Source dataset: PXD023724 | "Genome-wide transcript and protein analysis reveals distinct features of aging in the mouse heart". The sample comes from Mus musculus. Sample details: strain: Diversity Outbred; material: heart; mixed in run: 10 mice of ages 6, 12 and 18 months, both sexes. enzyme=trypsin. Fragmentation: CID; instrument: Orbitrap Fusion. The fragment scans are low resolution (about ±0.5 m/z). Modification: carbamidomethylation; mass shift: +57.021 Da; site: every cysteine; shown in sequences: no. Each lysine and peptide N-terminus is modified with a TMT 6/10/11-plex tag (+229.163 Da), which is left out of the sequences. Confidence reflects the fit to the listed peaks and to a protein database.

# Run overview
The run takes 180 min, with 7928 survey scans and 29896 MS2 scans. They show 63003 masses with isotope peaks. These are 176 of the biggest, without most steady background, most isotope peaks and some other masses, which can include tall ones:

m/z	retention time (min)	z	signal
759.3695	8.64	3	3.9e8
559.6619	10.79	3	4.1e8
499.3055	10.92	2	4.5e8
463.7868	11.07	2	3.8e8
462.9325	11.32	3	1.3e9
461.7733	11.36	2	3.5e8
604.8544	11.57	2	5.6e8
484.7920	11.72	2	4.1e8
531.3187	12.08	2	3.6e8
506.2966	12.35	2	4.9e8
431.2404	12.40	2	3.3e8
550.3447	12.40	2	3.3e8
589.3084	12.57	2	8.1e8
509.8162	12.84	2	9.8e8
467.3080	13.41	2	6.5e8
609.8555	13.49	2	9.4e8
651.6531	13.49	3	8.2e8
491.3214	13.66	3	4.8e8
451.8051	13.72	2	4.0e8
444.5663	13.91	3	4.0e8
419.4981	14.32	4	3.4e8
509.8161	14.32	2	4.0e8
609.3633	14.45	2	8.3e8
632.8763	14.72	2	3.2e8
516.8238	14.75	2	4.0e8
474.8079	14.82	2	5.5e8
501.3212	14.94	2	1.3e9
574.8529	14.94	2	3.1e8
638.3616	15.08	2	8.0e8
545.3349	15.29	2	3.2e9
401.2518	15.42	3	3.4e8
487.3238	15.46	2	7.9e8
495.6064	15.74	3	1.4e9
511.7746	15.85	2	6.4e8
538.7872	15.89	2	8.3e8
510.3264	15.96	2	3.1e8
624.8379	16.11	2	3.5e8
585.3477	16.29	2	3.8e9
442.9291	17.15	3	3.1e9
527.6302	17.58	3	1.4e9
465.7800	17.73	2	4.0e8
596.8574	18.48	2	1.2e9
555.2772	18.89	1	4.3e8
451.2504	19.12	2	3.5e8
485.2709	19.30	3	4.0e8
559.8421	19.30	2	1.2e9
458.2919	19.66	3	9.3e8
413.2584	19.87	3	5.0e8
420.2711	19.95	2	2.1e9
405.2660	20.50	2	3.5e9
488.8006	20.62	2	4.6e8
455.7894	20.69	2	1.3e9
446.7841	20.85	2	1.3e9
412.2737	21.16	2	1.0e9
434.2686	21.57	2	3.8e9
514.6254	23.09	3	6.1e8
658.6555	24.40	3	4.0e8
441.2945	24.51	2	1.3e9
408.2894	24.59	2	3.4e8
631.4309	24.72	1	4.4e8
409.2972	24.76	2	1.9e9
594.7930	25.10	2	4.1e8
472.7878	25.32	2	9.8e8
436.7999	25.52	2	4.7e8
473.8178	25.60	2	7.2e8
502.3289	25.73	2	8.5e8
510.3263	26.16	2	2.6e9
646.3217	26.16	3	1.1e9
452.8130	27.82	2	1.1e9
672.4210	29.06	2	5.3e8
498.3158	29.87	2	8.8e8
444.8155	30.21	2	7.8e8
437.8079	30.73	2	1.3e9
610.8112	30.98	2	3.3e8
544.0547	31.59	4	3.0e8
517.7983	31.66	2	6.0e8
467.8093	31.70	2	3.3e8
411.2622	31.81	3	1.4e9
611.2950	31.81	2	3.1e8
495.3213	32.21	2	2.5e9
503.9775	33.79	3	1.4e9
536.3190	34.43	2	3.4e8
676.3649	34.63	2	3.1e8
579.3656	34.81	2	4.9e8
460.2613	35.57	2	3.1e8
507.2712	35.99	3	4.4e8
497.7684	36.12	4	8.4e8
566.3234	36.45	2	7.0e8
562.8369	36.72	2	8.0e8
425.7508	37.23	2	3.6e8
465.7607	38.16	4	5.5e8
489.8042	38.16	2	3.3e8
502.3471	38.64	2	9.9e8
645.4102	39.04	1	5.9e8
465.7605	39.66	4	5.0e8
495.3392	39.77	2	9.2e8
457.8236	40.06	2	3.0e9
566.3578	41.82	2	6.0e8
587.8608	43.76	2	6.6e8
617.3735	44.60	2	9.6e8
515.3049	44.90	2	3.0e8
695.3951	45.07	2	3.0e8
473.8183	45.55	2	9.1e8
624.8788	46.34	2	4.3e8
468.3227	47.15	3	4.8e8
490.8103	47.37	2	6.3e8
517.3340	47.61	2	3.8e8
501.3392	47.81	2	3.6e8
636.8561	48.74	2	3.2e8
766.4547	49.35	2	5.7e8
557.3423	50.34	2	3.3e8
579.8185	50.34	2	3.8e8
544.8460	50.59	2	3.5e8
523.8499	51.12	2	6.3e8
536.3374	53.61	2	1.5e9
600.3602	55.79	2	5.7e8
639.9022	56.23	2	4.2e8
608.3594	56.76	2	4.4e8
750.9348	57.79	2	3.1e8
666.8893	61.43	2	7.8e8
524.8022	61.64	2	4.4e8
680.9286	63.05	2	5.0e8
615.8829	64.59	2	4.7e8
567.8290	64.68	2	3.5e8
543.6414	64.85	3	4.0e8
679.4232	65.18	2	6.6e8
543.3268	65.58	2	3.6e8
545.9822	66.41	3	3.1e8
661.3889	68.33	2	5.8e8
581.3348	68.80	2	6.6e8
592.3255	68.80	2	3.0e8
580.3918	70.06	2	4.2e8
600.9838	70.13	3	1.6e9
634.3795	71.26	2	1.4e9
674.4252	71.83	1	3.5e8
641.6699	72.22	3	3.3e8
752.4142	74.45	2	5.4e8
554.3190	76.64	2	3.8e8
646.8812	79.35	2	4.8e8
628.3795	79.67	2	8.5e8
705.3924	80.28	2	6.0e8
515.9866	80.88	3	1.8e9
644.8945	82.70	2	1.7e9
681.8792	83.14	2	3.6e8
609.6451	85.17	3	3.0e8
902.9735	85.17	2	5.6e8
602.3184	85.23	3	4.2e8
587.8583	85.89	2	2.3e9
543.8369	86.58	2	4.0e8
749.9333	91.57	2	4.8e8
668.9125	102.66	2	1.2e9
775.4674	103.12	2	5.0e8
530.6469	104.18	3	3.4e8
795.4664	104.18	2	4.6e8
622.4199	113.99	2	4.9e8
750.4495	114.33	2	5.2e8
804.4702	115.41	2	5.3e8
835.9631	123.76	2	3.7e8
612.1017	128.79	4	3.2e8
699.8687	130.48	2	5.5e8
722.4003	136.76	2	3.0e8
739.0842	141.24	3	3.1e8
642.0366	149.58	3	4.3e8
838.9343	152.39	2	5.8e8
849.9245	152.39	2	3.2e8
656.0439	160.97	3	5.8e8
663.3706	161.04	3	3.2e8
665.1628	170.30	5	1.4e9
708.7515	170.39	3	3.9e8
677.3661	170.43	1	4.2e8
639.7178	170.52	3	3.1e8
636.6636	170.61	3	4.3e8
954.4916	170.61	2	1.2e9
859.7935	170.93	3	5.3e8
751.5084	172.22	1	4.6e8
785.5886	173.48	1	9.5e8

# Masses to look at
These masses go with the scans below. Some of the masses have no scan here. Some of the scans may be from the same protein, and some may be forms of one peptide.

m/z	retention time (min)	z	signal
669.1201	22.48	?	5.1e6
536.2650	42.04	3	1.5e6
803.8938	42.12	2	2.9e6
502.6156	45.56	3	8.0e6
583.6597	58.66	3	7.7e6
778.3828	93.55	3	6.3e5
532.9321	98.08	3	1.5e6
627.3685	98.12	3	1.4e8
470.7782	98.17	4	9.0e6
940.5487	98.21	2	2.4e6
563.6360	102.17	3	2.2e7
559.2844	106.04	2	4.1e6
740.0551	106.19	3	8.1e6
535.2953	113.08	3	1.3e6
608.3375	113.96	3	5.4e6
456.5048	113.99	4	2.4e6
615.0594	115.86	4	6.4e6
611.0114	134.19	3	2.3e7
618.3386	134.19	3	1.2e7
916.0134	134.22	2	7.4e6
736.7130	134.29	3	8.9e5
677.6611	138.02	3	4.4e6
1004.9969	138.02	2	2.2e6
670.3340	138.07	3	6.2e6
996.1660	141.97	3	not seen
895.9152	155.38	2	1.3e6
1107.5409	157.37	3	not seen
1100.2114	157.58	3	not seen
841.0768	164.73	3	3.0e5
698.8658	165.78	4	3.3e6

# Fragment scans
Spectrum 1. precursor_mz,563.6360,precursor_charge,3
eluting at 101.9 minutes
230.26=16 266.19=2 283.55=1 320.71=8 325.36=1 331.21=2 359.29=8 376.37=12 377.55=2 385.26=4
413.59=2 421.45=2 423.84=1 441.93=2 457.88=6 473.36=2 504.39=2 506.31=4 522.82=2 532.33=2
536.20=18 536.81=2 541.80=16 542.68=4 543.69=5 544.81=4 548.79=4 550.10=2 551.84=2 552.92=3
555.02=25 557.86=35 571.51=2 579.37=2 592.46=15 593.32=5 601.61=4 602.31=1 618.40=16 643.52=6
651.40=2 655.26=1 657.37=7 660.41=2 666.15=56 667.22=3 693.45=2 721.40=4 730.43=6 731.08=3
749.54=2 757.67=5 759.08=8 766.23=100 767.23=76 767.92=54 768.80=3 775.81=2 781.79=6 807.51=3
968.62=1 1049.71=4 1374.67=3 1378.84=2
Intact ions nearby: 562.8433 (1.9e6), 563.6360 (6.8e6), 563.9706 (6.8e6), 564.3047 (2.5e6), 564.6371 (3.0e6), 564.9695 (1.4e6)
Rank 1: EFPGFLENQK plus a sodium ion in place of a proton (+21.982 Da), site not determined
Probability correct: 90%
Protein: Protein S100-A10 (S100a10, P08207)
Identified fragments:
331.21	a1
376.37	y1
377.55	y1 M+1
385.26	y4 2+
441.93	y5 2+
506.31	b2
536.20	b7 2+
557.86	p-H2O 3+
592.46	y8 2+
618.40	y3
666.15	y9 2+
807.51	b5

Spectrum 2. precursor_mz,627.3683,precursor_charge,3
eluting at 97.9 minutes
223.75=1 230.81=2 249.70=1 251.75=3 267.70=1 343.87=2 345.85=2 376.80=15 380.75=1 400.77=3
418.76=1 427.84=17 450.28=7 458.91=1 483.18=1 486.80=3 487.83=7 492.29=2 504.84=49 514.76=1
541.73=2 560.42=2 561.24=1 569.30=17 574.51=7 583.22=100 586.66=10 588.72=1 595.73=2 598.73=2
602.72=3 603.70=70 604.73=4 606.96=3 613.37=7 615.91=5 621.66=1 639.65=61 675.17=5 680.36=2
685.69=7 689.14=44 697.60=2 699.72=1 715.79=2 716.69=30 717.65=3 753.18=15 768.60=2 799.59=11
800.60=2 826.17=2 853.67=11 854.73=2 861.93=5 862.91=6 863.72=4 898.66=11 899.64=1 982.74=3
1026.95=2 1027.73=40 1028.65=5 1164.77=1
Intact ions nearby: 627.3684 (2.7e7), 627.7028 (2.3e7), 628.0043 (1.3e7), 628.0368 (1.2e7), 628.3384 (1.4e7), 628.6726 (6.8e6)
Rank 1: DLQVNVEHLVQK
Probability correct: 99%
Protein: ATP-dependent 6-phosphofructokinase, muscle type (Pfkm, P47857)
Identified fragments:
583.22	b8 2+
586.66	b3 or y3-NH3
603.70	y3
604.73	y3 M+1
639.65	b9 2+
685.69	b4
689.14	b10 2+
716.69	y4
717.65	y4 M+1
753.18	b11 2+
768.60	y11 2+
799.59	b5
800.60	b5 M+1
853.67	y5
854.73	y5 M+1
898.66	b6
899.64	b6 M+1
982.74	y6
1027.73	b7
1028.65	b7 M+1
1164.77	b8

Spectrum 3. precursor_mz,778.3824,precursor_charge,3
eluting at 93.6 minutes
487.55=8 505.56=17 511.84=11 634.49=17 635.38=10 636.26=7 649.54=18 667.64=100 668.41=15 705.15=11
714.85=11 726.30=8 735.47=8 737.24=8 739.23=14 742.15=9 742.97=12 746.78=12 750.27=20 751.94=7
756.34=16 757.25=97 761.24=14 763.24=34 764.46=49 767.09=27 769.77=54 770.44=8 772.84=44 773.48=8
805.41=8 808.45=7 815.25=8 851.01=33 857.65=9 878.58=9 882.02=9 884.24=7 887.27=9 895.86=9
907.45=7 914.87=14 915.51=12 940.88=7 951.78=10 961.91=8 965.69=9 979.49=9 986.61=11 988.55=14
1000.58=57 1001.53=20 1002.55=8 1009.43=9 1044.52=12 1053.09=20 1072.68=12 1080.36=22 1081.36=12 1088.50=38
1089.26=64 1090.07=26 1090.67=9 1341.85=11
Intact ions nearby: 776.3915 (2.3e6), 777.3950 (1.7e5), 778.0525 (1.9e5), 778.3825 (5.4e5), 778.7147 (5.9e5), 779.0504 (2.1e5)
Rank 1: not identified

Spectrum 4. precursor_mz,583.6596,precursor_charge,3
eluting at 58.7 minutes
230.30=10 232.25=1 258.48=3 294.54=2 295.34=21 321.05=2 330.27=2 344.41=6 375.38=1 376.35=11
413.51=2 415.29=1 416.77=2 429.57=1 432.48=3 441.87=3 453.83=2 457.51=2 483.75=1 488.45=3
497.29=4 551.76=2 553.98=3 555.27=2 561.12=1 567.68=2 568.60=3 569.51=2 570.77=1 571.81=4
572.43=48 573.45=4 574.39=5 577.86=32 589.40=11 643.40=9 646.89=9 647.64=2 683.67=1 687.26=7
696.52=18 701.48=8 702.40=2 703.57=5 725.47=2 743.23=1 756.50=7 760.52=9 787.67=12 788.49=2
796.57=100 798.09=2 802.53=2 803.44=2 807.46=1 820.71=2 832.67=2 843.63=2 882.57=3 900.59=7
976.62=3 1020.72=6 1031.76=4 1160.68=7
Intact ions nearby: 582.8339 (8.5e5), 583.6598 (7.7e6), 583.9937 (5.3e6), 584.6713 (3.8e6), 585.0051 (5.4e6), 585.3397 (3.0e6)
Rank 1: NIDALSGMEGRK
Probability correct: 99%
Protein: Troponin I, cardiac muscle (Tnni3, P48787)
Identified fragments:
295.34	y3 2+
344.41	b1
376.35	y1
441.87	b7-H2O 2+
453.83	y6 2+
457.51	b2
488.45	y7-H2O 2+
497.29	y7 2+
553.98	y8 2+
572.43	b3
573.45	b3 M+1
577.86	p-H2O 3+
589.40	y3 or y9 2+
643.40	b4
646.89	y10 2+
701.48	y4-NH3
702.40	y4-NH3 M+1
703.57	y11 2+
756.50	b5
882.57	b7-H2O
900.59	b7
976.62	y7-NH3
1031.76	b8
1160.68	b9

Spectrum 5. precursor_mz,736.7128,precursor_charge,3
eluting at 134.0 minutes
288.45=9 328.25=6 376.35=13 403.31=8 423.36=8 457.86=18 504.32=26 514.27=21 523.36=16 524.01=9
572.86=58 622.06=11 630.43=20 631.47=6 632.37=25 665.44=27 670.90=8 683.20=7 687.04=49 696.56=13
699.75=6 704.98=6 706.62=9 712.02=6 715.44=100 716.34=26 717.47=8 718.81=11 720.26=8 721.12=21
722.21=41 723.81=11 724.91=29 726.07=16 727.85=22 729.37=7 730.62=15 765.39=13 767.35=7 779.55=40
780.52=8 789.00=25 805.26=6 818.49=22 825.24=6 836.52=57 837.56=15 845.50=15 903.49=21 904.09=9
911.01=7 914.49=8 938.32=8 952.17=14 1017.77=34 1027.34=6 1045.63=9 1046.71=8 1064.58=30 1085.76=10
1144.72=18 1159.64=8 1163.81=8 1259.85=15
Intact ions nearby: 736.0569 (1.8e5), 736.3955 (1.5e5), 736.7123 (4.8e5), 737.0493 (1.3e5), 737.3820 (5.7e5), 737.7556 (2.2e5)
Rank 1: GEAGSDVSLVDLGFQTDLR
Probability correct: 99%
Protein: Choline transporter-like protein 2 (Slc44a2, Q8BY89)
Identified fragments:
403.31	y3
423.36	b7 2+
504.32	y4
523.36	b9 2+
572.86	b10 2+
632.37	y5
687.04	b12 2+
706.62	b13-H2O 2+
715.44	b13 2+
779.55	y6
780.52	y6 M+1
789.00	b14 2+
818.49	y7-H2O
836.52	y7
837.56	y7 M+1
845.50	b7
903.49	b16 2+
914.49	b8-H2O
952.17	b17-H2O 2+
1017.77	b18 2+
1045.63	b9
1064.58	y9
1144.72	b10
1163.81	y10

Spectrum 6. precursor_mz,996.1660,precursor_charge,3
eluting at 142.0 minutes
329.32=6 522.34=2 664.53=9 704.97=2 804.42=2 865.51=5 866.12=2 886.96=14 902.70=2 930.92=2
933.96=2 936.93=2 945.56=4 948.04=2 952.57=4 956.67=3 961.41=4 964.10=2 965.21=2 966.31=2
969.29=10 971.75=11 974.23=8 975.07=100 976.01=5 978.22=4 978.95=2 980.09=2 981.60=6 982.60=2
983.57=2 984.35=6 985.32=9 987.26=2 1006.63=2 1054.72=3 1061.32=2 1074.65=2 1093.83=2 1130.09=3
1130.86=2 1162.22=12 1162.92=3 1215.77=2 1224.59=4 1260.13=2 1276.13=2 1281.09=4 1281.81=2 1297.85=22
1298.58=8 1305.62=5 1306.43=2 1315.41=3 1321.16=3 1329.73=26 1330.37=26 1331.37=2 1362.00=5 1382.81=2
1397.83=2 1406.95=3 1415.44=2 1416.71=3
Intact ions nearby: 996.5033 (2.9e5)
Rank 1: VPPETIDSVIVGNVM(+15.99)QSSSDAAYLAR, carrying a sodium ion in place of a proton (+21.982 Da) at an undetermined site
Probability correct: 40%
Protein: 3-ketoacyl-CoA thiolase, mitochondrial (Acaa2, Q8BWT1), if the peptide is right
Identified fragments:
329.32	b1
522.34	y4
664.53	y6
804.42	y15 2+
975.07	y9
976.01	y9 M+1
981.60	b7
982.60	b7 M+1
1006.63	b17 2+
1162.22	b20 2+
1329.73	y25 2+
1406.95	b25 2+

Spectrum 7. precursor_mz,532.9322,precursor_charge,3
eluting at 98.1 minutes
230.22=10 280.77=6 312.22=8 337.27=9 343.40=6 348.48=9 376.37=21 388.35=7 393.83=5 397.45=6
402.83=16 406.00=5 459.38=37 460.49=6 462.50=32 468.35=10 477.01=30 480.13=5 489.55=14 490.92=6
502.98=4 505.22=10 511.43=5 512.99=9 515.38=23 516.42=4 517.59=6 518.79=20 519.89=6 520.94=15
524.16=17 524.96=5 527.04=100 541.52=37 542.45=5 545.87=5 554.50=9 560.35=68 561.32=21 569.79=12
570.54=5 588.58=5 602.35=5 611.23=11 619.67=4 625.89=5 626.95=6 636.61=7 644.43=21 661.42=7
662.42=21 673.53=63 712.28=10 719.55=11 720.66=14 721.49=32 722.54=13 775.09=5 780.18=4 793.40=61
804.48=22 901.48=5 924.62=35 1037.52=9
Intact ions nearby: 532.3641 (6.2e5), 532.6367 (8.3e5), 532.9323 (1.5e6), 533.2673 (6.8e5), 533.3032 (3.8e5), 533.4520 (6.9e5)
Rank 1: AMETMMLTFHR
Probability correct: 99%
Protein: Protein S100-A10 (S100a10, P08207)
Identified fragments:
230.22	y3 2+
280.77	y4 2+
312.22	y2
337.27	y5 2+
388.35	b5-H2O 2+
393.83	y6-H2O 2+
397.45	b5 2+
402.83	y6 2+
459.38	y3
460.49	y3 M+1
462.50	b6 2+
468.35	y7 2+
518.79	y8 2+
527.04	p-H2O 3+
560.35	y4
569.79	b8 2+
644.43	b4-H2O
662.42	b4
673.53	y5
712.28	b10 2+
793.40	b5
804.48	y6
924.62	b6
1037.52	b7

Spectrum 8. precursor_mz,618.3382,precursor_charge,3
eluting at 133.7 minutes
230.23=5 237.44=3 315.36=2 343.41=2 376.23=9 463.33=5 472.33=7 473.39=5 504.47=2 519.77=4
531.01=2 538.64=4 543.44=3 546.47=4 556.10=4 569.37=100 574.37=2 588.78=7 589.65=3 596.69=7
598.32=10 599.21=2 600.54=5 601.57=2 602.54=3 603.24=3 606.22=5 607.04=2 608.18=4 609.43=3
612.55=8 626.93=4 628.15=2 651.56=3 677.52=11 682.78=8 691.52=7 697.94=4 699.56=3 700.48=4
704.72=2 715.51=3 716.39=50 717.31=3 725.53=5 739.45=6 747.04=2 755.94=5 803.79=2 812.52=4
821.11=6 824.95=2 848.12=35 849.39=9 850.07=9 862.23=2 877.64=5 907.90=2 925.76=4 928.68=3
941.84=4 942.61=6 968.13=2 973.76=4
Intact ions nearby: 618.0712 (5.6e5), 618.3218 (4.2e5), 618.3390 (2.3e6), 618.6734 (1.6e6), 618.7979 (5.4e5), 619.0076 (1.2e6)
Rank 1: LEEDVLPEMGIK + a sodium ion in place of a proton (+21.982 Da) (site open)
Probability correct: 90%
Protein: Serine (or cysteine) peptidase inhibitor, clade A, member 3K (Serpina3k, A0A0R4J0I1)
Identified fragments:
315.36	a1
343.41	b1
376.23	y1
463.33	y6 2+
546.47	y3
569.37	y8 2+
612.55	p-H2O 3+
626.93	y9 2+
677.52	y4
691.52	y10 2+
716.39	b4
717.31	b4 M+1
755.94	y11 2+
928.68	b6

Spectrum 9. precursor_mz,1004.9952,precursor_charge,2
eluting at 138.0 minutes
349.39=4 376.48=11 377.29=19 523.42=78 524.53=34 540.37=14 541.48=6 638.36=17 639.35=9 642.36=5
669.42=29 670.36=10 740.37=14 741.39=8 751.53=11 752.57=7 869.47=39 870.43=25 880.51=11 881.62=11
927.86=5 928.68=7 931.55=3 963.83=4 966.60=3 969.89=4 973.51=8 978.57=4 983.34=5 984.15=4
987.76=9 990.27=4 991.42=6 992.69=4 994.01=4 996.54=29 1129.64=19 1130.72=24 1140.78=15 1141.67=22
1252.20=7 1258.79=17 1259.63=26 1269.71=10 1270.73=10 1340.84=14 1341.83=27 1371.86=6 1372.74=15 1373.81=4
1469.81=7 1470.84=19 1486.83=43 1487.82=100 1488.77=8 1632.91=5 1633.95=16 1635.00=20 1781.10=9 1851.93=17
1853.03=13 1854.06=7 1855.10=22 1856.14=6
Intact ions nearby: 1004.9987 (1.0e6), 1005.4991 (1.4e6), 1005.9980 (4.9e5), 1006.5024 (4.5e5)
Rank 1: FYEAEMEELDFK
Probability correct: 99%
Protein: NK13 (Serpinb6b, O08804)
Identified fragments:
349.39	a1
376.48	y1
377.29	b1
523.42	y2
524.53	y2 M+1
540.37	b2
541.48	b2 M+1
638.36	y3
639.35	y3 M+1
669.42	b3
670.36	b3 M+1
740.37	b4
741.39	b4 M+1
751.53	y4
869.47	b5
870.43	b5 M+1
880.51	y5
991.42	y6-H2O
992.69	y6-NH3
1129.64	b7
1140.78	y7
1258.79	b8
1269.71	y8
1340.84	y9
1371.86	b9
1469.81	y10
1486.83	b10
1632.91	y11
1633.95	b11

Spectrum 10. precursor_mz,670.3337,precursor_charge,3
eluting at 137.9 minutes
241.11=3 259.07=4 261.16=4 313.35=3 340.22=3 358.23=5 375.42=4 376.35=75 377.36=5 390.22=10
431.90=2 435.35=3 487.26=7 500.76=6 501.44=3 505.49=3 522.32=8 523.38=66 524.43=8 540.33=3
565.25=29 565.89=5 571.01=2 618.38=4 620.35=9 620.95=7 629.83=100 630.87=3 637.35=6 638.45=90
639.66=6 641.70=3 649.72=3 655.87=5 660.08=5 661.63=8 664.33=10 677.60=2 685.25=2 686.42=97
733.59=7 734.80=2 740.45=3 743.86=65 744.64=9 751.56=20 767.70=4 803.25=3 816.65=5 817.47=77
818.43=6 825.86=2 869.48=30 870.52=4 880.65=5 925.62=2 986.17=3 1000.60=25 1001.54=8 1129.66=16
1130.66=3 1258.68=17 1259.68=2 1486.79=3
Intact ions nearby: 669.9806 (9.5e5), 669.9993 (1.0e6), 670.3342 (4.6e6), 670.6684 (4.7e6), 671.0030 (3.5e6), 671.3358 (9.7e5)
Same neutral mass as scan 9, in a different charge state and at about the same time. Recurring here: that scan's b7, b8, b10, y1, y2, y3, y4 and y5.
Rank 1: FYEAEMEELDFK
Probability correct: 99%
Protein: NK13 (Serpinb6b, O08804)
Identified fragments:
376.35	y1
500.76	b6 2+
522.32	b2-H2O
523.38	y2
524.43	y2 M+1
540.33	b2
565.25	b7 2+
571.01	y7 2+
620.35	y3-H2O
620.95	b8-H2O 2+
629.83	b8 2+
638.45	y3
664.33	p-H2O 3+
686.42	b9 2+
733.59	y4-H2O
740.45	b4
743.86	b10 2+
751.56	y4
869.48	b5
870.52	b5 M+1
880.65	y5
1000.60	b6
1001.54	b6 M+1
1129.66	b7
1130.66	b7 M+1
1258.68	b8
1259.68	b8 M+1
1486.79	b10

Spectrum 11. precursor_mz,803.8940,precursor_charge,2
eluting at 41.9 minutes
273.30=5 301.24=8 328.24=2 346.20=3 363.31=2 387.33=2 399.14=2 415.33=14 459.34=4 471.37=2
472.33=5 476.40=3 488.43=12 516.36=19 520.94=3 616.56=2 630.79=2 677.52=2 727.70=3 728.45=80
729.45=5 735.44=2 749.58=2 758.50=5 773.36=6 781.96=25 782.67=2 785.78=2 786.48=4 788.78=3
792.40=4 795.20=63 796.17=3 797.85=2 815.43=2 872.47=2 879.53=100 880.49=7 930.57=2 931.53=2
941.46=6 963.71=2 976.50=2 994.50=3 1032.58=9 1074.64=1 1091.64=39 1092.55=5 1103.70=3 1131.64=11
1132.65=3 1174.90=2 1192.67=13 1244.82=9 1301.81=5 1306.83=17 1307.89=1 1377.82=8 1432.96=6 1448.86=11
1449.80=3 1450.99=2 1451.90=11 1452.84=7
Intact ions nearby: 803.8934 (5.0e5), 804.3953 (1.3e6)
Rank 1: ANTPDSGCVLGMR
Probability correct: 99%
Protein: ATP-dependent 6-phosphofructokinase, muscle type (Pfkm, P47857)
Identified fragments:
273.30	a1
301.24	b1
346.20	y3-NH3
363.31	y3
387.33	a2
415.33	b2
459.34	y4-NH3
476.40	y4
488.43	a3
516.36	b3
728.45	b5
729.45	b5 M+1
792.40	y7
795.20	p-H2O 2+
815.43	b6
872.47	b7
879.53	y8
880.49	y8 M+1
976.50	y9-H2O
994.50	y9
1032.58	b8
1091.64	y10
1092.55	y10 M+1
1103.70	a9
1131.64	b9
1132.65	b9 M+1
1192.67	y11
1244.82	b10
1301.81	b11
1306.83	y12
1307.89	y12 M+1

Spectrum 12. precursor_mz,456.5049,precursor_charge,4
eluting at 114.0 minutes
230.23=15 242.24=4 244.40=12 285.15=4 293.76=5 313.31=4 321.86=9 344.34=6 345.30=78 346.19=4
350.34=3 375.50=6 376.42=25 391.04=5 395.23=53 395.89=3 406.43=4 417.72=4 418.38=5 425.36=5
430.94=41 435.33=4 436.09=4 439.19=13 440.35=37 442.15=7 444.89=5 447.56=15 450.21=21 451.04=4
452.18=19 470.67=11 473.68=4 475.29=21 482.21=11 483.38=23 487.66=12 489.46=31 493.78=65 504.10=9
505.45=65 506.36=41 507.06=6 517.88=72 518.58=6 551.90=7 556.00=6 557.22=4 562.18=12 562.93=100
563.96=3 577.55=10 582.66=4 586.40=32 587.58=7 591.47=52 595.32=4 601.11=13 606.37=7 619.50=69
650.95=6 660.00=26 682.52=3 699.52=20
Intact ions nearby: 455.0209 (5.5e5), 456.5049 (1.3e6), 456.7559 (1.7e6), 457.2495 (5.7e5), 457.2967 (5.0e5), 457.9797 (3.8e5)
Rank 1: DLQILAEFHEK, carrying a sodium ion in place of a proton (+21.982 Da) at an undetermined site
Probability correct: 90%
Protein: Serine (or cysteine) peptidase inhibitor, clade A, member 3K (Serpina3k, A0A0R4J0I1) (or a close relative)
Identified fragments:
321.86	y3 2+
345.30	b1
376.42	y1
440.35	b2-H2O
452.18	p-H2O 4+
493.78	y10 3+
505.45	y2
517.88	b7 2+
562.93	y7 2+
586.40	b3
587.58	b3 M+1
591.47	b8 2+
619.50	y8 2+
660.00	b9 2+
682.52	b4-NH3
699.52	b4

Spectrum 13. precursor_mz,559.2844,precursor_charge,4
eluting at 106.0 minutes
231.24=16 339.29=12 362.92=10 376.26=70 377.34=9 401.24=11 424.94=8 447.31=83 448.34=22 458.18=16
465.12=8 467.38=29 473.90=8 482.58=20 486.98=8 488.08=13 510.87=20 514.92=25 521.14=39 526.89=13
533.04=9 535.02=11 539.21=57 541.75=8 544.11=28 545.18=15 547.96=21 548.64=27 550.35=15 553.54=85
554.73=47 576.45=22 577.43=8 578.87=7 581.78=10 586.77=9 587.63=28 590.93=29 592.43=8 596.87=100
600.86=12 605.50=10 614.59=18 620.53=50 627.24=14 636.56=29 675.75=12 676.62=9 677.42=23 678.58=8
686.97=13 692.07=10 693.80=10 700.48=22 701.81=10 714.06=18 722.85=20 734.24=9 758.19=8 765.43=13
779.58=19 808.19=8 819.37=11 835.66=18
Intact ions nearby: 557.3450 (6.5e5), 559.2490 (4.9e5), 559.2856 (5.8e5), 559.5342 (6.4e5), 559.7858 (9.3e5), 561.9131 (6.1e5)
Rank 1: EVFTEQADLSGITEAK with a calcium ion in place of two protons (+37.947 Da) (unlocalised)
Probability correct: 90%
Protein: Serine (or cysteine) peptidase inhibitor, clade A, member 3K (Serpina3k, A0A0R4J0I1)
Identified fragments:
376.26	y1
377.34	y1 M+1
447.31	y2
448.34	y2 M+1
576.45	y3
577.43	y3 M+1
600.86	y9 2+
636.56	y10 2+
677.42	y4
678.58	y4 M+1
700.48	y11 2+
722.85	b11 2+
779.58	b12 2+

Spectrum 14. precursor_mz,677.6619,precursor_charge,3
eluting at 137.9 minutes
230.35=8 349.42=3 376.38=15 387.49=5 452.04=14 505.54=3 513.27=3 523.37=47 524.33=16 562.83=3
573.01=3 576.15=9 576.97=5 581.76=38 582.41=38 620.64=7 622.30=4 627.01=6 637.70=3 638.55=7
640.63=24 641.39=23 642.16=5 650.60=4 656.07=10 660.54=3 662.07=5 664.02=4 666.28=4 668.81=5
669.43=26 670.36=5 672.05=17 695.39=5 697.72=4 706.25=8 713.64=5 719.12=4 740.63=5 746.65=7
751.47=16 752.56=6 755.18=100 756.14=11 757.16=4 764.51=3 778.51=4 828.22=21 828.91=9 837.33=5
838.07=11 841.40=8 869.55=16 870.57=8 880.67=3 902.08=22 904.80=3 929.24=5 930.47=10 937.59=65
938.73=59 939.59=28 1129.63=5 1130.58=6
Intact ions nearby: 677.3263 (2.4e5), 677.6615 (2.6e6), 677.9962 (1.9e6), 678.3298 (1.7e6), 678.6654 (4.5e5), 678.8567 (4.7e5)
Compared with scan 10, the neutral mass is about 21.98 Da heavier. Recurring here: that scan's b5, b7, y1, y2, y3 and y4. Shifted by that mass, divided by the ion's charge: scan 10's b8 2+ to 640.63, b10 2+ to 755.18, y7 2+ to 581.76.
Rank 1: FYEAEMEELDFK + a sodium ion in place of a proton (+21.982 Da) (site open)
Probability correct: 90%
Protein: NK13 (Serpinb6b, O08804)
Identified fragments:
376.38	y1
452.04	y5 2+
523.37	y2
524.33	y2 M+1
581.76	y7 2+
638.55	y3
640.63	b8 2+
669.43	b3
670.36	b3 M+1
672.05	p-H2O 3+
751.47	y4
752.56	y4 M+1
755.18	b10 2+
828.22	y11 2+ or b11 2+
869.55	b5
870.57	b5 M+1
1129.63	b7

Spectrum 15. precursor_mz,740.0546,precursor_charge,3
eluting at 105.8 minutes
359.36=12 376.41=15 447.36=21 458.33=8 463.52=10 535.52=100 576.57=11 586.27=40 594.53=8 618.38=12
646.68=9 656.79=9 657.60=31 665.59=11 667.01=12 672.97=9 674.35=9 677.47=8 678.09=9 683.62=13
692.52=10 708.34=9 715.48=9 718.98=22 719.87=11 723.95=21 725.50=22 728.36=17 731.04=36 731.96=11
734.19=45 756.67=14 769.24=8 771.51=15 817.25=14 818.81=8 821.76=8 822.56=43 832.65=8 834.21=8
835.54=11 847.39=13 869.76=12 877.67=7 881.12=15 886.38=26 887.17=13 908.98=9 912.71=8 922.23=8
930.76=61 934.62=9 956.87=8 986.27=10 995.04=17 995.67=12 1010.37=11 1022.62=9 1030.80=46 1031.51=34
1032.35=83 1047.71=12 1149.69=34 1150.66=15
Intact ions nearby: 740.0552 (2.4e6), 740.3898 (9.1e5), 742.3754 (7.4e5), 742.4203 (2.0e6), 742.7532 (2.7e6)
Rank 1: unassigned

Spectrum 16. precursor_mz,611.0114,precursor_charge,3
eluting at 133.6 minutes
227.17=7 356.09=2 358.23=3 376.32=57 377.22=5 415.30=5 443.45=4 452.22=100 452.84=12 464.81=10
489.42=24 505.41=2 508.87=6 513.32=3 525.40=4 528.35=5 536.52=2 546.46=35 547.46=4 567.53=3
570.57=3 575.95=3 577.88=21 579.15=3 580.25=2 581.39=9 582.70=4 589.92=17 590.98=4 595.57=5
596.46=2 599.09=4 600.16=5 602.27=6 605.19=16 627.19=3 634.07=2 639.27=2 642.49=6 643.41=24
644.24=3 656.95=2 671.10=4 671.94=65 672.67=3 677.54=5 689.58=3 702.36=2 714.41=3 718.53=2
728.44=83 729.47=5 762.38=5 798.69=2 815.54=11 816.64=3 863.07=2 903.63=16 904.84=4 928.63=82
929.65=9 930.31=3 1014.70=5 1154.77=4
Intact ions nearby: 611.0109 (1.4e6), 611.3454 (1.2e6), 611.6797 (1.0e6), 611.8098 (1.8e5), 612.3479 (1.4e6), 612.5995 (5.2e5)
Against scan 8, this peptide measures about 21.98 Da lighter. The peaks in common include that scan's b6, y1, y3 and y4. Moved by the same mass, divided by the ion's charge: scan 8's y6 2+ to 452.22.
Rank 1: LEEDVLPEMGIK
Probability correct: 99%
Protein: Serine (or cysteine) peptidase inhibitor, clade A, member 3K (Serpina3k, A0A0R4J0I1)
Identified fragments:
376.32	y1
377.22	y1 M+1
452.22	y6 2+
464.81	b6 2+
489.42	y2
508.87	y7 2+
546.46	y3
547.46	y3 M+1
577.88	b8 2+
605.19	p-H2O 3+
643.41	b9 2+
671.94	b10 2+
677.54	y4
728.44	b11 2+
815.54	b5
816.64	b5 M+1
903.63	y6
928.63	b6
929.65	b6 M+1
1154.77	b8

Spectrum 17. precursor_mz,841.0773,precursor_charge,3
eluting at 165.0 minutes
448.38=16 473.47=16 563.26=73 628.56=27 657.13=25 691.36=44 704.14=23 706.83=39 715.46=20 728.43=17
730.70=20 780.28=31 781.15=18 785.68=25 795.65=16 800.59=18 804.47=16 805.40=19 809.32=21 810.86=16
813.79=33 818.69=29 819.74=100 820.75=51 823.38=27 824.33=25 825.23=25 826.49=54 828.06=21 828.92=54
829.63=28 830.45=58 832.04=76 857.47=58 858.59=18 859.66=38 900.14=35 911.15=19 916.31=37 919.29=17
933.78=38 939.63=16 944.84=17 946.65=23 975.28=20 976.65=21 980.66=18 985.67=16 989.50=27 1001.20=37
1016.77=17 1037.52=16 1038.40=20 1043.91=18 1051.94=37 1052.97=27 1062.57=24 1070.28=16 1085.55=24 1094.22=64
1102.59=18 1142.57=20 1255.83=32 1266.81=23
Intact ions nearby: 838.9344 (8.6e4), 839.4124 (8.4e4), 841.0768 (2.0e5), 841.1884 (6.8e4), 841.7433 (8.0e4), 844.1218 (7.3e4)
Rank 1: CQPLELDGLGFEELQDLCR
Probability correct: 99%
Protein: Troponin I, cardiac muscle (Tnni3, P48787)
Identified fragments:
448.38	y3
563.26	y4
628.56	b9 2+
657.13	b10 2+
691.36	y5
728.43	b4
730.70	b11 2+
804.47	y6
857.47	b5
858.59	b5 M+1
859.66	b13 2+
916.31	b14 2+
1037.52	b16 2+
1062.57	y8
1085.55	b7
1094.22	b17 2+
1142.57	b8
1255.83	b9

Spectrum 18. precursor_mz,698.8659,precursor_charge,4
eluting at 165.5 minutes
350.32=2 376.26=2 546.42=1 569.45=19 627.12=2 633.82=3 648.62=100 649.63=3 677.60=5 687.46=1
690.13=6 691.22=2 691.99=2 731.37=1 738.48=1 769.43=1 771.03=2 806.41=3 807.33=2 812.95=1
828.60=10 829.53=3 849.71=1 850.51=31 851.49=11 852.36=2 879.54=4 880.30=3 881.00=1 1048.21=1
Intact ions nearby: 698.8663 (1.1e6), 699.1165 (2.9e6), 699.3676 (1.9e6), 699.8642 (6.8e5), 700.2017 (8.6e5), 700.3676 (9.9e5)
Rank 1: no reliable match

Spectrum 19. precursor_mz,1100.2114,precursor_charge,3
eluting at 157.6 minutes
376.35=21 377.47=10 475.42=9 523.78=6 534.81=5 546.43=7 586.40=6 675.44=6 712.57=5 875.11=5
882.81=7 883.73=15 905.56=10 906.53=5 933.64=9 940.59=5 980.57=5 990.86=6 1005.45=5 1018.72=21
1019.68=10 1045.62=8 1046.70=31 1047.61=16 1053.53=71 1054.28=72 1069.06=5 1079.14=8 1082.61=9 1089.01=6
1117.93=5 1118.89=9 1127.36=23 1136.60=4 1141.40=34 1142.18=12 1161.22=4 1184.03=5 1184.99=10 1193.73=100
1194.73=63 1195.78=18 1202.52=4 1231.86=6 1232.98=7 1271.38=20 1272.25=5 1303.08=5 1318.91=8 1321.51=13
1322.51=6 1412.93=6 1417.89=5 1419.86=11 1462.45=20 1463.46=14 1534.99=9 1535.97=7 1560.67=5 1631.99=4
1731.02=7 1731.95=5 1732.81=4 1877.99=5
Rank 1: QDLPSYLFPEDPSYDANVIDDEAVK
Probability correct: 99%
Protein: 5'-AMP-activated protein kinase catalytic subunit alpha-2 (Prkaa2, Q8BRK8)
Identified fragments:
376.35	y1
475.42	y2
546.43	y3
586.40	b3
675.44	y4
905.56	y6
906.53	y6 M+1
933.64	b6
940.59	y15 2+
1018.72	y7 or a7
1046.70	b7
1047.61	b7 M+1
1053.53	y17 2+
1082.61	b17-H2O 2+
1127.36	y18 2+
1141.40	b18 2+
1193.73	b8
1194.73	b8 M+1
1231.86	y9
1412.93	b23 2+
1417.89	y11
1419.86	b10
1462.45	b24 2+ or y24-H2O 2+
1534.99	b11
1535.97	b11 M+1
1631.99	b12

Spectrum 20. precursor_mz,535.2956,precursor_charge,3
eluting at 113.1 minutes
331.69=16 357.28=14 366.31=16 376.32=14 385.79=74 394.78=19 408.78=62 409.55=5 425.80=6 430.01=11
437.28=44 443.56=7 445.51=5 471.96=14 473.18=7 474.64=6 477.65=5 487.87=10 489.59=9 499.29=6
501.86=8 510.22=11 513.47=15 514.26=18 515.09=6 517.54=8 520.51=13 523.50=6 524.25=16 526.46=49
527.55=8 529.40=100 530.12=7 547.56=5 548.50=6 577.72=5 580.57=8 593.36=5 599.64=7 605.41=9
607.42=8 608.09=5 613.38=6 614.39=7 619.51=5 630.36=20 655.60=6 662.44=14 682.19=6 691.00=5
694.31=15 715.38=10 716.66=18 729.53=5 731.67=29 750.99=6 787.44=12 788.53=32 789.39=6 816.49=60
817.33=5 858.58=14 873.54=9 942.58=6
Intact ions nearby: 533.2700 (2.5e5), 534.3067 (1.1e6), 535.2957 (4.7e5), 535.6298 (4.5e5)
Rank 1: SVTLTGPGPWGFR
Probability correct: 80%
Protein: LIM domain-binding protein 3 (Ldb3, Q9JKS4), if the peptide is right
Identified fragments:
331.69	y5 2+
385.79	b6-H2O 2+
394.78	b6 2+
408.78	y7 2+
437.28	y8 2+
471.96	b8 2+
487.87	y9 2+
520.51	b9 2+
529.40	p-H2O 3+
630.36	b4
662.44	y5
715.38	b12 2+
788.53	b6
789.39	b6 M+1
816.49	y7
817.33	y7 M+1
873.54	y8
942.58	b8

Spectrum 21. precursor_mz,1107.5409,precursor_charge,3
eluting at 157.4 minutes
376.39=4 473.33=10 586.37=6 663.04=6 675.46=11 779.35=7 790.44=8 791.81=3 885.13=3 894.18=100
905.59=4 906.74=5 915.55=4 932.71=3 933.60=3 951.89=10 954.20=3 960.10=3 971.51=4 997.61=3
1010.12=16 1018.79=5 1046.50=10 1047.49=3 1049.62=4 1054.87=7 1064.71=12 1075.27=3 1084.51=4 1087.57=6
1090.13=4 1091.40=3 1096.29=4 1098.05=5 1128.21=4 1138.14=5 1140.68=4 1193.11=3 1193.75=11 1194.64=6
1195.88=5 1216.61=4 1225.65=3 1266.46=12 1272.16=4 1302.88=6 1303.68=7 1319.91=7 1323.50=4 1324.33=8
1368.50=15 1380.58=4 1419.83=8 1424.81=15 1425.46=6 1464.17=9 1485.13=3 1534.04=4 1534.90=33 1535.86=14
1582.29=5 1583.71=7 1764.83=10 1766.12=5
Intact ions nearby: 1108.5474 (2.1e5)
Rank 1: not identified

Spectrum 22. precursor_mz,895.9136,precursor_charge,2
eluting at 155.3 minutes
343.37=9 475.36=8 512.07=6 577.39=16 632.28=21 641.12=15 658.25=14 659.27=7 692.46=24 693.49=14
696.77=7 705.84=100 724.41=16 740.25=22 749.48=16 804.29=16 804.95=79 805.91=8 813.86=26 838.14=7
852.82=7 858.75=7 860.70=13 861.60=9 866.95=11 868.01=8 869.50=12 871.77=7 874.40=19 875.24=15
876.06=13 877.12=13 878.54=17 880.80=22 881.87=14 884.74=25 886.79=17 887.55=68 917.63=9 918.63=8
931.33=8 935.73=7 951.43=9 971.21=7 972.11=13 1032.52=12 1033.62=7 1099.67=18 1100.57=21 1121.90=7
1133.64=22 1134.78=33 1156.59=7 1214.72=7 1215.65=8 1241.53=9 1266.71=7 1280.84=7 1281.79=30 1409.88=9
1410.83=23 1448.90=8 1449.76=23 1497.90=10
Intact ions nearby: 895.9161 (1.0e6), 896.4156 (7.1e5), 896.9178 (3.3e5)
Rank 1: ISFDPQDTFESEF
Probability correct: 99%
Protein: Serine (or cysteine) peptidase inhibitor, clade A, member 3K (Serpina3k, A0A0R4J0I1) (or a close relative)
Identified fragments:
343.37	b1
577.39	b3
658.25	y5
659.27	y5 M+1
692.46	b4
693.49	b4 M+1
874.40	y7
886.79	p-H2O 2+
917.63	b6
1032.52	b7
1033.62	b7 M+1
1099.67	y9
1133.64	b8
1214.72	y10
1280.84	b9
1409.88	b10

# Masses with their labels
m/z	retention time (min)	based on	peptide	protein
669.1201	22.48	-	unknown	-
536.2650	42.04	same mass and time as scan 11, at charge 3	ANTPDSGCVLGMR	Pfkm
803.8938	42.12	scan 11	ANTPDSGCVLGMR	Pfkm
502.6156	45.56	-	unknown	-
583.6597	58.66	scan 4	NIDALSGMEGRK	Tnni3
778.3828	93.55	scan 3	unknown	-
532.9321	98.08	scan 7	AMETMMLTFHR	S100a10
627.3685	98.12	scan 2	DLQVNVEHLVQK	Pfkm
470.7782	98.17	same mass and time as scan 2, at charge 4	DLQVNVEHLVQK	Pfkm
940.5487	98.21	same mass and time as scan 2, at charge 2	DLQVNVEHLVQK	Pfkm
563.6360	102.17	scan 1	EFPGFLENQK plus a sodium ion in place of a proton (+21.982 Da), site not determined	S100a10
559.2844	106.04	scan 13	EVFTEQADLSGITEAK with a calcium ion in place of two protons (+37.947 Da) (unlocalised)	Serpina3k
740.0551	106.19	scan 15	unknown	-
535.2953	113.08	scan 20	SVTLTGPGPWGFR (uncertain)	Ldb3, if the peptide is right
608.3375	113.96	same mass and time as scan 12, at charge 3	DLQILAEFHEK plus a sodium ion in place of a proton (+21.982 Da), site not determined	Serpina3k (or a close relative)
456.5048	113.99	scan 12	DLQILAEFHEK with a sodium ion in place of a proton (+21.982 Da) (unlocalised)	Serpina3k (or a close relative)
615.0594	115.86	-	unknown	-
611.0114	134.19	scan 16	LEEDVLPEMGIK	Serpina3k
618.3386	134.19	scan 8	LEEDVLPEMGIK with a sodium ion in place of a proton (+21.982 Da) (unlocalised)	Serpina3k
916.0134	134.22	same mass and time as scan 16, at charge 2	LEEDVLPEMGIK	Serpina3k
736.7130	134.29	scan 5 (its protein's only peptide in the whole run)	GEAGSDVSLVDLGFQTDLR	Slc44a2 (rests on one peptide)
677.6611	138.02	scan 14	FYEAEMEELDFK, carrying a sodium ion in place of a proton (+21.982 Da) at an undetermined site	Serpinb6b
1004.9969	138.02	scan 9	FYEAEMEELDFK	Serpinb6b
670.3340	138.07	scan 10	FYEAEMEELDFK	Serpinb6b
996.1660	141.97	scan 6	VPPETIDSVIVGNVM(+15.99)QSSSDAAYLAR with a sodium ion in place of a proton (+21.982 Da) (unlocalised) (only a guess)	Acaa2, if the peptide is right
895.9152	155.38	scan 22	ISFDPQDTFESEF	Serpina3k (or a close relative)
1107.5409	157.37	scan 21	unknown	-
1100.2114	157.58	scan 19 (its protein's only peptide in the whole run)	QDLPSYLFPEDPSYDANVIDDEAVK	Prkaa2 (rests on one peptide)
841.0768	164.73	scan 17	CQPLELDGLGFEELQDLCR	Tnni3
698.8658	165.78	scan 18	unknown	-

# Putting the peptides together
- Scans 1 and 7: 2 peptides of Protein S100-A10 (S100a10, P08207). These scans cover residues 8-18 and 38-47 of its 97 residues.
- Scans 2 and 11: 2 peptides of ATP-dependent 6-phosphofructokinase, muscle type (Pfkm, P47857). These scans cover residues 604-615 and 702-714 of its 780 residues.
- Scans 4 and 17: 2 peptides of Troponin I, cardiac muscle (Tnni3, P48787). These scans cover residues 81-99 and 195-206 of its 211 residues.
- Scans 8, 12, 13, 16 and 22: 4 peptides of Serine (or cysteine) peptidase inhibitor, clade A, member 3K (Serpina3k, A0A0R4J0I1). These scans cover residues 145-155, 218-230 and 323-350 of its 418 residues. 2 of the peptides could also come from a close relative.